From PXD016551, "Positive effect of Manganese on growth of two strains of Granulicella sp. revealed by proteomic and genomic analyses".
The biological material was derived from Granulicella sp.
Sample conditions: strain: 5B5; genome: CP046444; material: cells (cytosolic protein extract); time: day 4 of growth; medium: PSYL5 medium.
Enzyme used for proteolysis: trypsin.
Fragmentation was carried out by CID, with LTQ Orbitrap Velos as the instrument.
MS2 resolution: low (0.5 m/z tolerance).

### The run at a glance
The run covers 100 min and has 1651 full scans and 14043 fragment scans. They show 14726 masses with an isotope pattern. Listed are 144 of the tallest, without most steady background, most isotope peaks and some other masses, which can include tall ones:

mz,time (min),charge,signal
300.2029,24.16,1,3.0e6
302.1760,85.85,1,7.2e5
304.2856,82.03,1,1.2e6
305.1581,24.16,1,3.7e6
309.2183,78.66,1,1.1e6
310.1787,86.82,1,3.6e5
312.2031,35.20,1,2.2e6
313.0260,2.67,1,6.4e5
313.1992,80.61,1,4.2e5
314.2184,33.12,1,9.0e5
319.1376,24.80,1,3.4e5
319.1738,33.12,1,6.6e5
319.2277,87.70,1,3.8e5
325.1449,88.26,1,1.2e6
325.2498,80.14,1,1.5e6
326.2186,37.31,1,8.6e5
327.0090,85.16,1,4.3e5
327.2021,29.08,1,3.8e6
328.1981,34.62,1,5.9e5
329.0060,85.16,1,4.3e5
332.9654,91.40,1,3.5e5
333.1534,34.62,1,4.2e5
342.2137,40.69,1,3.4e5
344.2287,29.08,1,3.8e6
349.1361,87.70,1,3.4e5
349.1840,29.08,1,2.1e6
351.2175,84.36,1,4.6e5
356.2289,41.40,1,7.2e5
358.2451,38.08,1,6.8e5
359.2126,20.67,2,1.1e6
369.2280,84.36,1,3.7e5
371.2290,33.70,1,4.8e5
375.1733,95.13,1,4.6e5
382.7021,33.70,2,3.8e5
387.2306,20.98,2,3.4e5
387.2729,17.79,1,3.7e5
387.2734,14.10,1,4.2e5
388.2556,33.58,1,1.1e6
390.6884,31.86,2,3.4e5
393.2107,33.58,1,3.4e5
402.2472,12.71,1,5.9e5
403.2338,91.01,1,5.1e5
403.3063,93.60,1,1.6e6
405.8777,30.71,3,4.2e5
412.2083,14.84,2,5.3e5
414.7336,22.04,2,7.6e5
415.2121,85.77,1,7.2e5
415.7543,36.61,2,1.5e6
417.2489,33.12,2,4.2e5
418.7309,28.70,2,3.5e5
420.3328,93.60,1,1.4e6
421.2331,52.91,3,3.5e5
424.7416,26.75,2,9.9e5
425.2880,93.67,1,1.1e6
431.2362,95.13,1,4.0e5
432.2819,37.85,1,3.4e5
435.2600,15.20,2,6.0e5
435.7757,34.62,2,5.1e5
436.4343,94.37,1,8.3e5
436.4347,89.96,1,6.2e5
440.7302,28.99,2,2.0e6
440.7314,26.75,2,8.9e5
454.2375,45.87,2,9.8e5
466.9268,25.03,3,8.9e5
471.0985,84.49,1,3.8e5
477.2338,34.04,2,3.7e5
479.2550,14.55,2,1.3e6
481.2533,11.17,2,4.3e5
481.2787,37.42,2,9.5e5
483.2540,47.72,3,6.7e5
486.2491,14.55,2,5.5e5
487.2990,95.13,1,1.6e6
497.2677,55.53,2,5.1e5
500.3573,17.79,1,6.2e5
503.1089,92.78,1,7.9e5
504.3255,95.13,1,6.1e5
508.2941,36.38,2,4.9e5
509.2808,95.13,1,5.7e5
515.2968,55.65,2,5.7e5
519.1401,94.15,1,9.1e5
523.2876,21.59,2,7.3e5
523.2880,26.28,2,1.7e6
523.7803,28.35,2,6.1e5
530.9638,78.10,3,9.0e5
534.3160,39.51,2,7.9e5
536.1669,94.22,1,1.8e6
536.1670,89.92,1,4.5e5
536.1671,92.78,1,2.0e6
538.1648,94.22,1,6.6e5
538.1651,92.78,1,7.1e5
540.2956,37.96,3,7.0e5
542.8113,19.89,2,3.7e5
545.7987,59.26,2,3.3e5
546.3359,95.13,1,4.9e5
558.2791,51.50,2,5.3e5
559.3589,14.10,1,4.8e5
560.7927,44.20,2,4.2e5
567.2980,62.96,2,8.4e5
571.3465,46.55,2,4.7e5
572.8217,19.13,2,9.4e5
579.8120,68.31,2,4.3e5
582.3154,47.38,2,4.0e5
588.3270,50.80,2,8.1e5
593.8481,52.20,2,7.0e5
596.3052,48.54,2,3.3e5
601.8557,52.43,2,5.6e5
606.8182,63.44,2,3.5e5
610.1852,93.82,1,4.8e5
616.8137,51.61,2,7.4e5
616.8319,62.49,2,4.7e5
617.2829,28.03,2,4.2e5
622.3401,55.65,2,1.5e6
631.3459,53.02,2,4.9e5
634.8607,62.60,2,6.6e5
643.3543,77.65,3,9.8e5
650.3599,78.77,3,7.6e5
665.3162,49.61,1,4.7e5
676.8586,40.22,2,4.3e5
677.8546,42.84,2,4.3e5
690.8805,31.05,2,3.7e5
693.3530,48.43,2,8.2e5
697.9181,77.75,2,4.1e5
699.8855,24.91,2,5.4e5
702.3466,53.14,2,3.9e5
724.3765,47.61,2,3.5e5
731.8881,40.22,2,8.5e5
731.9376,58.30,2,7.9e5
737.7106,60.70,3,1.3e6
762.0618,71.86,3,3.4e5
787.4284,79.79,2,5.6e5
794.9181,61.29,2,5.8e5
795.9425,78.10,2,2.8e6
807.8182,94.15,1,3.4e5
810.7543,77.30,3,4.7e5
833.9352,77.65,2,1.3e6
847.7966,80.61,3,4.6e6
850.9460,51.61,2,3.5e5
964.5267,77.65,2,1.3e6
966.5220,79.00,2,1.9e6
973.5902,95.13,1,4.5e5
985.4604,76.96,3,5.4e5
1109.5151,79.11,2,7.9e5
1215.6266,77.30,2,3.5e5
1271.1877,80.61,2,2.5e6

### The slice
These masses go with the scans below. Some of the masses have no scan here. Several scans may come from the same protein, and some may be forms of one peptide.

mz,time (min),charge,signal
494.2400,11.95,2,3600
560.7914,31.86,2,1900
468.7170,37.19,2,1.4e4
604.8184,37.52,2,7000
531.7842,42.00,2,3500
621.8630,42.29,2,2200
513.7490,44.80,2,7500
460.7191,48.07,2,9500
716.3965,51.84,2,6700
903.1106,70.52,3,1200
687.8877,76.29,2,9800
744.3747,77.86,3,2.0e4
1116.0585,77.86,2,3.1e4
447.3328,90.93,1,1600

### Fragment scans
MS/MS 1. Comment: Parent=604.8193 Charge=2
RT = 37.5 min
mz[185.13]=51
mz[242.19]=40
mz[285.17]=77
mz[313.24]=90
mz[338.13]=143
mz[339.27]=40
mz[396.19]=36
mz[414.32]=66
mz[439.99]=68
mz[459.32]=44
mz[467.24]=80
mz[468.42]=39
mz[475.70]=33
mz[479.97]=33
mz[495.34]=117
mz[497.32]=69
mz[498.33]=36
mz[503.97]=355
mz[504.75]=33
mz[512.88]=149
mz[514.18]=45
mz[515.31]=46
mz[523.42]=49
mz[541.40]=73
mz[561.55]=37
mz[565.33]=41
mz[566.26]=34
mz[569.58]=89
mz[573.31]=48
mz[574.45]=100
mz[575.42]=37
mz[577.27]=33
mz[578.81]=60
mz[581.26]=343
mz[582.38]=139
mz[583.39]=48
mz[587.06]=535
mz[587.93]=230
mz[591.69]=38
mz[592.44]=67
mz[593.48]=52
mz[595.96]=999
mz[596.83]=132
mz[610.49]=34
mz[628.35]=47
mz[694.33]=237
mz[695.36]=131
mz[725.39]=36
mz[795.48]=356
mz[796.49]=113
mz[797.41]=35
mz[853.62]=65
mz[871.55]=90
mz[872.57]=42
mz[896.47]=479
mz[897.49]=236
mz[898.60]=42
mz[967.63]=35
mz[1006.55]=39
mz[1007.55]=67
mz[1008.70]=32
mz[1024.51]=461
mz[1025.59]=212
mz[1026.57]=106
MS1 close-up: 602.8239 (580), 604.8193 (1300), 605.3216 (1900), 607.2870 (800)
Peptide matches:
1. AIGATTLNEYR, confident, 99%
What each peak is:
185.13 → b2
242.19 → b3
285.17 → a4
313.24 → b4
338.13 → y2
396.19 → b5-H2O
414.32 → b5
467.24 → y3
497.32 → b6-H2O
503.97 → y9-H2O^2
512.88 → y9^2
515.31 → b6
569.58 → y10^2
581.26 → y4
582.38 → y4 M+1
595.96 → precursor-H2O^2
628.35 → b7
694.33 → y5
695.36 → y5 M+1
725.39 → b8-NH3
795.48 → y6
796.49 → y6 M+1
871.55 → b9
872.57 → b9 M+1
896.47 → y7
897.49 → y7 M+1
967.63 → y8
1007.55 → y9-NH3
1008.70 → y9-NH3 M+1
1024.51 → y9
1025.59 → y9 M+1

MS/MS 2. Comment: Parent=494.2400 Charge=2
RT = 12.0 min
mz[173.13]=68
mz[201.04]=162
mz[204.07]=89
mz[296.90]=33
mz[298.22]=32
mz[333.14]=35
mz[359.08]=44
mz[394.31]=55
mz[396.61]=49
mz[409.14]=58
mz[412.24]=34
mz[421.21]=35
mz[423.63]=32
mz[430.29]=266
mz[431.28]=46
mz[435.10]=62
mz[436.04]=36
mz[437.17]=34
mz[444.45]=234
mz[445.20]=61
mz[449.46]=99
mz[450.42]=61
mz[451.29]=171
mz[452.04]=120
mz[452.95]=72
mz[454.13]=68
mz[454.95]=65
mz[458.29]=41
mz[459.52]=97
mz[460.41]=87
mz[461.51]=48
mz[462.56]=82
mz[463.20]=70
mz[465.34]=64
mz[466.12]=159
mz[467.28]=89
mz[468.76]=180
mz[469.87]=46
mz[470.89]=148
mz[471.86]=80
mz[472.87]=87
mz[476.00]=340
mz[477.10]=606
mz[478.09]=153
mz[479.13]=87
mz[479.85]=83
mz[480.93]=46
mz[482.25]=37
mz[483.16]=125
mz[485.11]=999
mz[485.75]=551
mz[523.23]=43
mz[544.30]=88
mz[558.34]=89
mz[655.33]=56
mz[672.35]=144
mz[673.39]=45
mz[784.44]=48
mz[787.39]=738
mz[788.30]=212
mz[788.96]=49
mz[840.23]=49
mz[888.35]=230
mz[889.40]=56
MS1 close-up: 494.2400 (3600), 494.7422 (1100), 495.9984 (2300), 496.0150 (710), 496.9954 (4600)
Peptide matches:
1. VTDQNPEGK, confident, 99%
What each peak is:
173.13 → a2
201.04 → b2
204.07 → y2
298.22 → b3-H2O
333.14 → y3
394.31 → y7^2
412.24 → y4-H2O
430.29 → y4
431.28 → y4 M+1
485.11 → precursor-H2O^2
544.30 → y5
558.34 → b5
672.35 → y6
673.39 → y6 M+1
784.44 → b7
787.39 → y7
788.30 → y7 M+1
888.35 → y8
889.40 → y8 M+1

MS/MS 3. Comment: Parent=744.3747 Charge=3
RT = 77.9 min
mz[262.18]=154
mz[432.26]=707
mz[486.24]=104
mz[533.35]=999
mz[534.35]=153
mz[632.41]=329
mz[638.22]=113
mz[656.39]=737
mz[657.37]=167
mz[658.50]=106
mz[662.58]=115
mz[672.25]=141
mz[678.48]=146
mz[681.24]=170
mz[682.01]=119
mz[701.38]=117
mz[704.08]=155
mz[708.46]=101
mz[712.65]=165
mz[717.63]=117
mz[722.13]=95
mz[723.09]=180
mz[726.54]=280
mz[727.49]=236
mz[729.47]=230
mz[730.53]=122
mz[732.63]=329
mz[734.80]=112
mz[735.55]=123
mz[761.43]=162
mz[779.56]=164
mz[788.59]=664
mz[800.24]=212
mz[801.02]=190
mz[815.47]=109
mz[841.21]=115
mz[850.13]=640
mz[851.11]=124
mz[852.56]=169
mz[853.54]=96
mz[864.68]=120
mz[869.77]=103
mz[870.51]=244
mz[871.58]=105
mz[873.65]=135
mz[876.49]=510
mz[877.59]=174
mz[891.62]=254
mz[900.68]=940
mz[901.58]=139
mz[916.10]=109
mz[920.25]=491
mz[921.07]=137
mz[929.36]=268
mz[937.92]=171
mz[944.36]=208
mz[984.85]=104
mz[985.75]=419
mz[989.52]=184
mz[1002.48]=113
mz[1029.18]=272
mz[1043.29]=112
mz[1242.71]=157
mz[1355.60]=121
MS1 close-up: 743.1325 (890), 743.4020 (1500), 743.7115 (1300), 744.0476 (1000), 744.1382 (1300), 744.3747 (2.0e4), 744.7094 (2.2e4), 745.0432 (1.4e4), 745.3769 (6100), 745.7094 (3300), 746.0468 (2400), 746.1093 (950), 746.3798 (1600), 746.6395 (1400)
Peptide matches: no peptide assigned

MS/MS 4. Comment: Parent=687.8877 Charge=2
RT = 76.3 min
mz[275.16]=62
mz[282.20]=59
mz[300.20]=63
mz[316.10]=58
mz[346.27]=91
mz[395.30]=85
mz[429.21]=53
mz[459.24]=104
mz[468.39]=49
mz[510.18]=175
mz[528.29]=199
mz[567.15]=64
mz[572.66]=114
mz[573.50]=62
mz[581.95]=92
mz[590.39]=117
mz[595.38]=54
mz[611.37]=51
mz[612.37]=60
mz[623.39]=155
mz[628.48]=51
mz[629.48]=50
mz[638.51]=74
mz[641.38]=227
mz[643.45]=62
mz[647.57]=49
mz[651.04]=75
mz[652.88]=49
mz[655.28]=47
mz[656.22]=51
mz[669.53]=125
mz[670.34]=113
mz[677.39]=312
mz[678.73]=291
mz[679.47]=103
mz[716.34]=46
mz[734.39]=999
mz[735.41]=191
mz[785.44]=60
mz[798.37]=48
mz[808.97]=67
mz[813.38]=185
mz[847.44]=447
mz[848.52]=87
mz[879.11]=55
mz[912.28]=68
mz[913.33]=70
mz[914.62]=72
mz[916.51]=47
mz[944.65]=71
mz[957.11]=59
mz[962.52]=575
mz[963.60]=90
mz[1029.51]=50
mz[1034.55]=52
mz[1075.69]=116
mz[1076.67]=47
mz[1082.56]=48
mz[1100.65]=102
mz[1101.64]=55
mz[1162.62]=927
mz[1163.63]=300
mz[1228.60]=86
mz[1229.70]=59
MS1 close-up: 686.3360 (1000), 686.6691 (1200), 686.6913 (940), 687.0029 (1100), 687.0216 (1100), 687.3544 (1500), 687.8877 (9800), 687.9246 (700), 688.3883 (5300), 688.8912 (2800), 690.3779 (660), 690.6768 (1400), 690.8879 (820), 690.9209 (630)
Peptide matches: none found

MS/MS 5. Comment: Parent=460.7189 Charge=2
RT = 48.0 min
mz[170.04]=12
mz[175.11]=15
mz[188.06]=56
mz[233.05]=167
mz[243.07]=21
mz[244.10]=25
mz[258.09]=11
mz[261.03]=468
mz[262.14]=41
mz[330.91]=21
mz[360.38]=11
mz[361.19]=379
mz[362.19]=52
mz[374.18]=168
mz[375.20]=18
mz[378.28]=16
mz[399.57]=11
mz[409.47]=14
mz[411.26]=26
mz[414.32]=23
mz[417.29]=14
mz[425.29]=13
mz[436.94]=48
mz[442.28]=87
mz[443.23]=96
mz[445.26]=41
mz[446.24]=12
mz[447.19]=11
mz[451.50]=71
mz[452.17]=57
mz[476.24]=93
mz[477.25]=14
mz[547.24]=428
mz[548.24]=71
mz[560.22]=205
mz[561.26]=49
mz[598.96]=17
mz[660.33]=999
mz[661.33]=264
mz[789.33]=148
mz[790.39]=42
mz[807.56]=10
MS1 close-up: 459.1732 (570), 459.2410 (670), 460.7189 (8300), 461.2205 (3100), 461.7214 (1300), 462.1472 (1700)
Peptide matches:
1. MEIADWR, confident, 99%
What each peak is:
175.11 → y1
233.05 → a2
243.07 → b2-H2O
261.03 → b2
330.91 → y5^2
361.19 → y2
362.19 → y2 M+1
374.18 → b3
375.20 → b3 M+1
445.26 → b4
446.24 → b4 M+1
476.24 → y3
477.25 → y3 M+1
547.24 → y4
548.24 → y4 M+1
560.22 → b5
561.26 → b5 M+1
660.33 → y5
661.33 → y5 M+1
789.33 → y6
790.39 → y6 M+1

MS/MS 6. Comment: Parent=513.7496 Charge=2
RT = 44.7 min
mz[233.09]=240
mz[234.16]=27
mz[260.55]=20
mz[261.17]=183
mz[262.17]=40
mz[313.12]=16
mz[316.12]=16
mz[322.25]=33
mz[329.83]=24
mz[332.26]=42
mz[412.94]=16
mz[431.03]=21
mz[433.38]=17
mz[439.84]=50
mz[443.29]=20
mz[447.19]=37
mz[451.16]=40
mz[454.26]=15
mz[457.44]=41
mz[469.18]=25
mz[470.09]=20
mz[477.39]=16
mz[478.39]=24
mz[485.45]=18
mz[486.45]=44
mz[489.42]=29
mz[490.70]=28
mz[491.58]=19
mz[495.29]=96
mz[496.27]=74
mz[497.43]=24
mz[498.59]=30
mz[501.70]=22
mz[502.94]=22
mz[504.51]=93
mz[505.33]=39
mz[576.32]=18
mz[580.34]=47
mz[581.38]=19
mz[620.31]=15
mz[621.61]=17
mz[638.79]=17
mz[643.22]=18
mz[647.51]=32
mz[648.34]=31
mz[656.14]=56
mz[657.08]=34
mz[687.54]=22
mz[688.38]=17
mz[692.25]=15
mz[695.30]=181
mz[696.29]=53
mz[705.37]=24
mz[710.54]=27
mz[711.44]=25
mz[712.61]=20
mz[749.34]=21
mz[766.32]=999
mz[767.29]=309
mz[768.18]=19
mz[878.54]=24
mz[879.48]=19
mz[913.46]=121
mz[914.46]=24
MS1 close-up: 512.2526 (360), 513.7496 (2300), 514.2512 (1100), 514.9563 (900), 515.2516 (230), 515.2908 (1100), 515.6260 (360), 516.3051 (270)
Peptide matches:
1. IFADEEFR, confident, 99%
What each peak is:
233.09 → a2
261.17 → b2
322.25 → y2
332.26 → b3
447.19 → b4
451.16 → y3
504.51 → precursor-H2O^2
576.32 → b5
580.34 → y4
581.38 → y4 M+1
695.30 → y5
696.29 → y5 M+1
705.37 → b6
749.34 → y6-NH3
766.32 → y6
767.29 → y6 M+1
913.46 → y7
914.46 → y7 M+1

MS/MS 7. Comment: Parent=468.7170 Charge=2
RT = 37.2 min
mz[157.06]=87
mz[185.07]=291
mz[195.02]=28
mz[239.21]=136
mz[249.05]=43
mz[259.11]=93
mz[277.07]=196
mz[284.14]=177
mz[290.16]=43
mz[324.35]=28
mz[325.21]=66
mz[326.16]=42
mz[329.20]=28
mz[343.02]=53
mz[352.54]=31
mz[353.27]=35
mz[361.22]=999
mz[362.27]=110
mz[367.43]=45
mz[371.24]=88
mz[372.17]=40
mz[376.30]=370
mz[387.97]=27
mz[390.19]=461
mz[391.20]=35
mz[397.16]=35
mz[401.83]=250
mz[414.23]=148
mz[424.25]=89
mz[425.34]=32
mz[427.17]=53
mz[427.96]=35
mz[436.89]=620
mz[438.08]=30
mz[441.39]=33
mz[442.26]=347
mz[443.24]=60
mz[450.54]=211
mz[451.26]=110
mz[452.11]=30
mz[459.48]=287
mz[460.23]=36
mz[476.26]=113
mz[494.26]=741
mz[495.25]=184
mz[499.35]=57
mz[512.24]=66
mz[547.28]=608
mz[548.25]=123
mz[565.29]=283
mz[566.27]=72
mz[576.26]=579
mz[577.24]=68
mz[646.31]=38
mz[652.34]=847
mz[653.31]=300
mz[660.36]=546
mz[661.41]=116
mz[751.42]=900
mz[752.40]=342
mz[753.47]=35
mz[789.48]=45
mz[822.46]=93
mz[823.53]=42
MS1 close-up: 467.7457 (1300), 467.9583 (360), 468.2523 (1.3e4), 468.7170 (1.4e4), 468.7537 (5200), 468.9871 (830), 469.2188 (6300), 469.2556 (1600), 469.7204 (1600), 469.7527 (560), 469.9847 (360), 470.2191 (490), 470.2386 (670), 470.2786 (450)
Compared with scan 5, the neutral mass is about 16.00 Da heavier. The peaks in common include scan 5's y2, y3, y4, y5 and y6. Shifted by that mass: scan 5's b2 to 277.07, b3 to 390.19, b5 to 576.26.
Peptide matches:
1. M[Oxidation]EIADWR, confident, 99%
What each peak is:
157.06 → y1-H2O
249.05 → a2
259.11 → b2-H2O
277.07 → b2
361.22 → y2
390.19 → b3
391.20 → b3 M+1
476.26 → y3
547.28 → y4
548.25 → y4 M+1
576.26 → b5
577.24 → b5 M+1
660.36 → y5
661.41 → y5 M+1
789.48 → y6

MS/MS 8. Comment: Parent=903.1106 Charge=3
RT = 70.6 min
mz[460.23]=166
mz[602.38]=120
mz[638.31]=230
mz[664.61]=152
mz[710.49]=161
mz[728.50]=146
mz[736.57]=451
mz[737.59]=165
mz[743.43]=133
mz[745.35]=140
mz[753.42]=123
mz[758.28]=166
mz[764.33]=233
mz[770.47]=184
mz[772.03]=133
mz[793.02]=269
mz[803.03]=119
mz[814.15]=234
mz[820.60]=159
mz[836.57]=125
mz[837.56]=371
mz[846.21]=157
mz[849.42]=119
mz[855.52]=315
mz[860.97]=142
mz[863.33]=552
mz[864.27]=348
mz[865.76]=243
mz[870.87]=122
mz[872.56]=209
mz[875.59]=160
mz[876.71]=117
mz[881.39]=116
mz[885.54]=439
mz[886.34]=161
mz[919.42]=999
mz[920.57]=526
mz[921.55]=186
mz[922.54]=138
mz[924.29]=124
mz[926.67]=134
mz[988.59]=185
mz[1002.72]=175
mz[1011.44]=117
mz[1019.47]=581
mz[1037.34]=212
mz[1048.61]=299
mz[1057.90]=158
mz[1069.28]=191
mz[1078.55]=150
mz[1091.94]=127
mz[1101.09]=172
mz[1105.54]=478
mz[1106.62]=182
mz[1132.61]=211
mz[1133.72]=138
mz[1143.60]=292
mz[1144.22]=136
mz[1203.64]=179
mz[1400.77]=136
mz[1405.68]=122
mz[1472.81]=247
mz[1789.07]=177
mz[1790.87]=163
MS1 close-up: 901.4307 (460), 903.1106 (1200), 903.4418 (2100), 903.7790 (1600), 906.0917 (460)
Peptide matches:
1. MVEM[Oxidation]GEAVGVIAAQSIGEPGTQLTM[Oxidation]R, tentative, 60%
2. M[Oxidation]VEMGEAVGVIAAQSIGEPGTQLTM[Oxidation]R, doubtful, 30%
What each peak is for the first candidate:
460.23 → y8^2
664.61 → y5
736.57 → b15-H2O^2
745.35 → b15^2
764.33 → b7
793.02 → b16-H2O^2
863.33 → b8
864.27 → b8 M+1
919.42 → y8
920.57 → y8 M+1
1019.47 → b10
1048.61 → y9
1101.09 → y22^2
1105.54 → y10
1106.62 → y10 M+1
1132.61 → b11
1133.72 → b11 M+1
1203.64 → b12
1789.07 → b18

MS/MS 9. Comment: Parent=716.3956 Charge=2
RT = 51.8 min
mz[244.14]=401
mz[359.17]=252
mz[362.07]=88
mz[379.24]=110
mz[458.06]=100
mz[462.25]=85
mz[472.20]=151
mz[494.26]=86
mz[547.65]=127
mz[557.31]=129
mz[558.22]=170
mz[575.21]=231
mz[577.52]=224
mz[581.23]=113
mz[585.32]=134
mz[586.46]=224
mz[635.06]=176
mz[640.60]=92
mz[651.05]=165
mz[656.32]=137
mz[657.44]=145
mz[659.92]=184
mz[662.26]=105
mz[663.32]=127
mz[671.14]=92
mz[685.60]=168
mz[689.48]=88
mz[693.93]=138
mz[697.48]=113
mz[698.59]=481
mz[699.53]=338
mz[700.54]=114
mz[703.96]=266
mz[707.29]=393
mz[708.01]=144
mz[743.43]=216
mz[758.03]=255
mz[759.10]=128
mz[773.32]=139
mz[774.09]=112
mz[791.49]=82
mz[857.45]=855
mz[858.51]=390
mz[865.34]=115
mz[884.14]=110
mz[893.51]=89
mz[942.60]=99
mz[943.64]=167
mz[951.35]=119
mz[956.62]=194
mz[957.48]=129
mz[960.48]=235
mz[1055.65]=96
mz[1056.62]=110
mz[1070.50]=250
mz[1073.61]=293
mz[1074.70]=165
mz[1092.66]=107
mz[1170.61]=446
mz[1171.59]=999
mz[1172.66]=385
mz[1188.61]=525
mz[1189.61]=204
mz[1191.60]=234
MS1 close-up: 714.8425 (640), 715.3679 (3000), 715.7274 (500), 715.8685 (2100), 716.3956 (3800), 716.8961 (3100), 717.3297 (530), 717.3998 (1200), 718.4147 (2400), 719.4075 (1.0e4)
Peptide matches:
1. IFTNVNSAIIDPK, confident, 99%
What each peak is:
244.14 → y2
359.17 → y3
362.07 → b3
472.20 → y4
557.31 → b5-H2O
558.22 → b5-NH3
575.21 → b5
585.32 → y5
586.46 → y11^2
656.32 → y6
659.92 → y12^2
689.48 → b6
707.29 → precursor-H2O^2
743.43 → y7
857.45 → y8
858.51 → y8 M+1
956.62 → y9
957.48 → y9 M+1
960.48 → b9
1055.65 → b10-H2O
1056.62 → b10-NH3
1070.50 → y10
1073.61 → b10
1074.70 → b10 M+1
1170.61 → b11-H2O
1171.59 → y11
1172.66 → y11 M+1
1188.61 → b11
1189.61 → b11 M+1

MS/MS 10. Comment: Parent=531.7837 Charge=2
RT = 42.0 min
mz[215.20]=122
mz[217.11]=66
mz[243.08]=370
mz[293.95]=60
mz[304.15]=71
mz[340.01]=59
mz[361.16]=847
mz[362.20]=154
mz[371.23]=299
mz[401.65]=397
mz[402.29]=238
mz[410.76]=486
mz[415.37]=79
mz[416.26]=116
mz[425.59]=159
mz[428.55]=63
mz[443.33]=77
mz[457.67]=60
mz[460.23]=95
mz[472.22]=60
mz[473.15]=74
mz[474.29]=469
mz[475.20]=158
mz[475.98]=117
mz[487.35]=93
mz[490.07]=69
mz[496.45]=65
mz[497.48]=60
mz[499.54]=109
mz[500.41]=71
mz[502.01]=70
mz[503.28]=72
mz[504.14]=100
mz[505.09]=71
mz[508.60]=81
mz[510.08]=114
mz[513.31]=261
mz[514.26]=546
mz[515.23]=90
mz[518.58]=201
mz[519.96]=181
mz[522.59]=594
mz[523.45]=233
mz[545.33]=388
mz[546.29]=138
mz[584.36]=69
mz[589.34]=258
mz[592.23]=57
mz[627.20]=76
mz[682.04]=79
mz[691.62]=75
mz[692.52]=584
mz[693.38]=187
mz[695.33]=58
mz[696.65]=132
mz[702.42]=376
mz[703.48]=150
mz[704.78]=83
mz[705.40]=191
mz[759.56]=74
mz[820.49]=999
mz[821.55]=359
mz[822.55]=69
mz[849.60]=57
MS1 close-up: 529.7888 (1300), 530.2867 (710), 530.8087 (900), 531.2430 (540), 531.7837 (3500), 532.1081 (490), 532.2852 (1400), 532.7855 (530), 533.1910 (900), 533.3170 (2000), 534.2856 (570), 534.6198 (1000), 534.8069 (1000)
Peptide matches: unidentified

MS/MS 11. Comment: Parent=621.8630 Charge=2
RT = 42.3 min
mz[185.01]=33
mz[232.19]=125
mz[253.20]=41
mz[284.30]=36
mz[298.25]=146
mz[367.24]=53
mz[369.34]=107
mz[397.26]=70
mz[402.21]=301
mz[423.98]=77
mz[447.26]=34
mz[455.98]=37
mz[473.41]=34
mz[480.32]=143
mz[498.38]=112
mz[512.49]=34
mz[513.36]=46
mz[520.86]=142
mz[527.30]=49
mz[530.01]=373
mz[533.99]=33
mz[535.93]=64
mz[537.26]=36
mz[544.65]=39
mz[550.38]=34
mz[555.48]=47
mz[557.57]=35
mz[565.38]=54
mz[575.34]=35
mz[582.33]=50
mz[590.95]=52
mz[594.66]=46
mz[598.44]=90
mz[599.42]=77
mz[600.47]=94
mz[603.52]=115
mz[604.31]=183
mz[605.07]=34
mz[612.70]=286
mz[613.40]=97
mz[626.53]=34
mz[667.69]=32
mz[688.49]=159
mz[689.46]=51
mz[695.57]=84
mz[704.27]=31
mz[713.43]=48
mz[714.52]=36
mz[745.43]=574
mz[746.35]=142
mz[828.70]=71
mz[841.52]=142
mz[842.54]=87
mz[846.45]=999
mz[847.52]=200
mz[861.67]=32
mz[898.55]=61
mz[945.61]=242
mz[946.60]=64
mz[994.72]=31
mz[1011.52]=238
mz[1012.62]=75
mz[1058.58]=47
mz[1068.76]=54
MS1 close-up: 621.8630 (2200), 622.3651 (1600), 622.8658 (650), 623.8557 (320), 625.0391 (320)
Peptide matches:
1. IALVTGASQGIGR, confident, 99%
What each peak is:
232.19 → y2
298.25 → b3
369.34 → a4
397.26 → b4
402.21 → y4
473.41 → y10^2
480.32 → b5-H2O
498.38 → b5
513.36 → y5-NH3
520.86 → y11-H2O^2
530.01 → y11^2
555.48 → b6
565.38 → y12^2
598.44 → a7
612.70 → precursor-H2O^2
626.53 → b7
688.49 → y7
689.46 → y7 M+1
695.57 → b8-H2O
713.43 → b8
745.43 → y8
746.35 → y8 M+1
841.52 → b9
842.54 → b9 M+1
846.45 → y9
847.52 → y9 M+1
898.55 → b10
945.61 → y10
946.60 → y10 M+1
1011.52 → b11
1012.62 → b11 M+1
1058.58 → y11
1068.76 → b12

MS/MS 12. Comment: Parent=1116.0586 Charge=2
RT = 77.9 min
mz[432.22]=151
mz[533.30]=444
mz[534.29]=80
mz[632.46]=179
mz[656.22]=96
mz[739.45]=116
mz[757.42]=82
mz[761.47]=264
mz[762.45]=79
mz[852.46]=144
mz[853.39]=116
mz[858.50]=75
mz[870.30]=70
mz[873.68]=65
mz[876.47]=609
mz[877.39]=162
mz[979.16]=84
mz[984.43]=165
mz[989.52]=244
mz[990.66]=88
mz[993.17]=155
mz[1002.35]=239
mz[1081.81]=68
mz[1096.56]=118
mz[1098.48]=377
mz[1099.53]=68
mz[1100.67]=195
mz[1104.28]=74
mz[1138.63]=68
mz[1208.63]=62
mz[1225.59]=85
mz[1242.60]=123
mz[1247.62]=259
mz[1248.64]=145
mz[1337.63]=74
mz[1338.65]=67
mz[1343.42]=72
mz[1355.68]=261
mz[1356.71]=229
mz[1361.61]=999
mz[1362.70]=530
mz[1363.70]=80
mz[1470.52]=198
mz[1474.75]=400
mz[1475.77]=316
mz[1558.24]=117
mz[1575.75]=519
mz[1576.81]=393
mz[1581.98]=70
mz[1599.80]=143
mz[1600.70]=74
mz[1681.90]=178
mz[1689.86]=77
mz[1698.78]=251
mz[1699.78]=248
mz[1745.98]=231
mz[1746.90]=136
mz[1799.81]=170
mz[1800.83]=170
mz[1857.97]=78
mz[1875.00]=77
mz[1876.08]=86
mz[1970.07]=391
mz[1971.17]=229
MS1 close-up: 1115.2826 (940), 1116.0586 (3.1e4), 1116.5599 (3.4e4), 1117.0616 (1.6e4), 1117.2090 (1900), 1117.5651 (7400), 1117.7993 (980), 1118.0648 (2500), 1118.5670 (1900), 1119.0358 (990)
Peptide matches:
1. DLQE[Methyl]GVTLNEE[Methyl]VDEVTGLSR, tentative, 50%
2. DLQE[Methyl]GVTLNE[Methyl]EVDEVTGLSR, doubtful, 25%
3. something else, doubtful, 25%
What each peak is for the first candidate:
432.22 → y4
533.30 → y5
534.29 → y5 M+1
632.46 → y6
656.22 → b6
739.45 → b7-H2O
757.42 → b7
761.47 → y7
762.45 → y7 M+1
852.46 → b8-H2O
858.50 → y8-H2O
876.47 → y8
877.39 → y8 M+1
984.43 → b9
993.17 → y18-H2O^2
1002.35 → y18^2
1096.56 → b10-NH3
1247.62 → y11
1248.64 → y11 M+1
1337.63 → b12-H2O
1355.68 → b12
1356.71 → b12 M+1
1361.61 → y12
1362.70 → y12 M+1
1474.75 → y13
1475.77 → y13 M+1
1575.75 → y14
1576.81 → y14 M+1
1599.80 → b14
1600.70 → b14 M+1
1698.78 → b15
1699.78 → b15 M+1
1799.81 → b16
1800.83 → b16 M+1
1857.97 → y17-NH3
1875.00 → y17
1876.08 → y17 M+1
1970.07 → b18
1971.17 → b18 M+1

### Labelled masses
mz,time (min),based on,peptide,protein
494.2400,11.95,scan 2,VTDQNPEGK,clpB
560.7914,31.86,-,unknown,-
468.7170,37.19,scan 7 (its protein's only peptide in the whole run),M[Oxidation]EIADWR,chorismate mutase (A0A4Q0T6N1) (rests on one peptide)
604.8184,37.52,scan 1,AIGATTLNEYR,clpB
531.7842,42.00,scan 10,unknown,-
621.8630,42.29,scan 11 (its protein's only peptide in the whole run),IALVTGASQGIGR,3-oxoacyl-[acyl-carrier-protein] reductase (A0A7W7Z9Q6) (rests on one peptide)
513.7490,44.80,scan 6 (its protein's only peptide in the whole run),IFADEEFR,Biotin carboxylase (A0A7W7ZDW6) (rests on one peptide)
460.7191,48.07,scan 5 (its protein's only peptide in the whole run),MEIADWR,chorismate mutase (A0A4Q0T6N1) (rests on one peptide)
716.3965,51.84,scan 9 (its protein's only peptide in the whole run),IFTNVNSAIIDPK,dcd (rests on one peptide)
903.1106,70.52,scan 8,MVEM[Oxidation]GEAVGVIAAQSIGEPGTQLTM[Oxidation]R (site uncertain),rpoC
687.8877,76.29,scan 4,unknown,-
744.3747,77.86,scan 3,unknown,-
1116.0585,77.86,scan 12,DLQE[Methyl]GVTLNEE[Methyl]VDEVTGLSR (only a guess),"rpoC, if the peptide is right"
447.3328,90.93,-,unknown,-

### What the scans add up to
- Scans 1 and 2: 2 peptides of Chaperone protein ClpB (clpB, A0A7W8E2M2, Granulicella aggregans). These scans cover residues 151-159 and 312-322 of its 873 residues.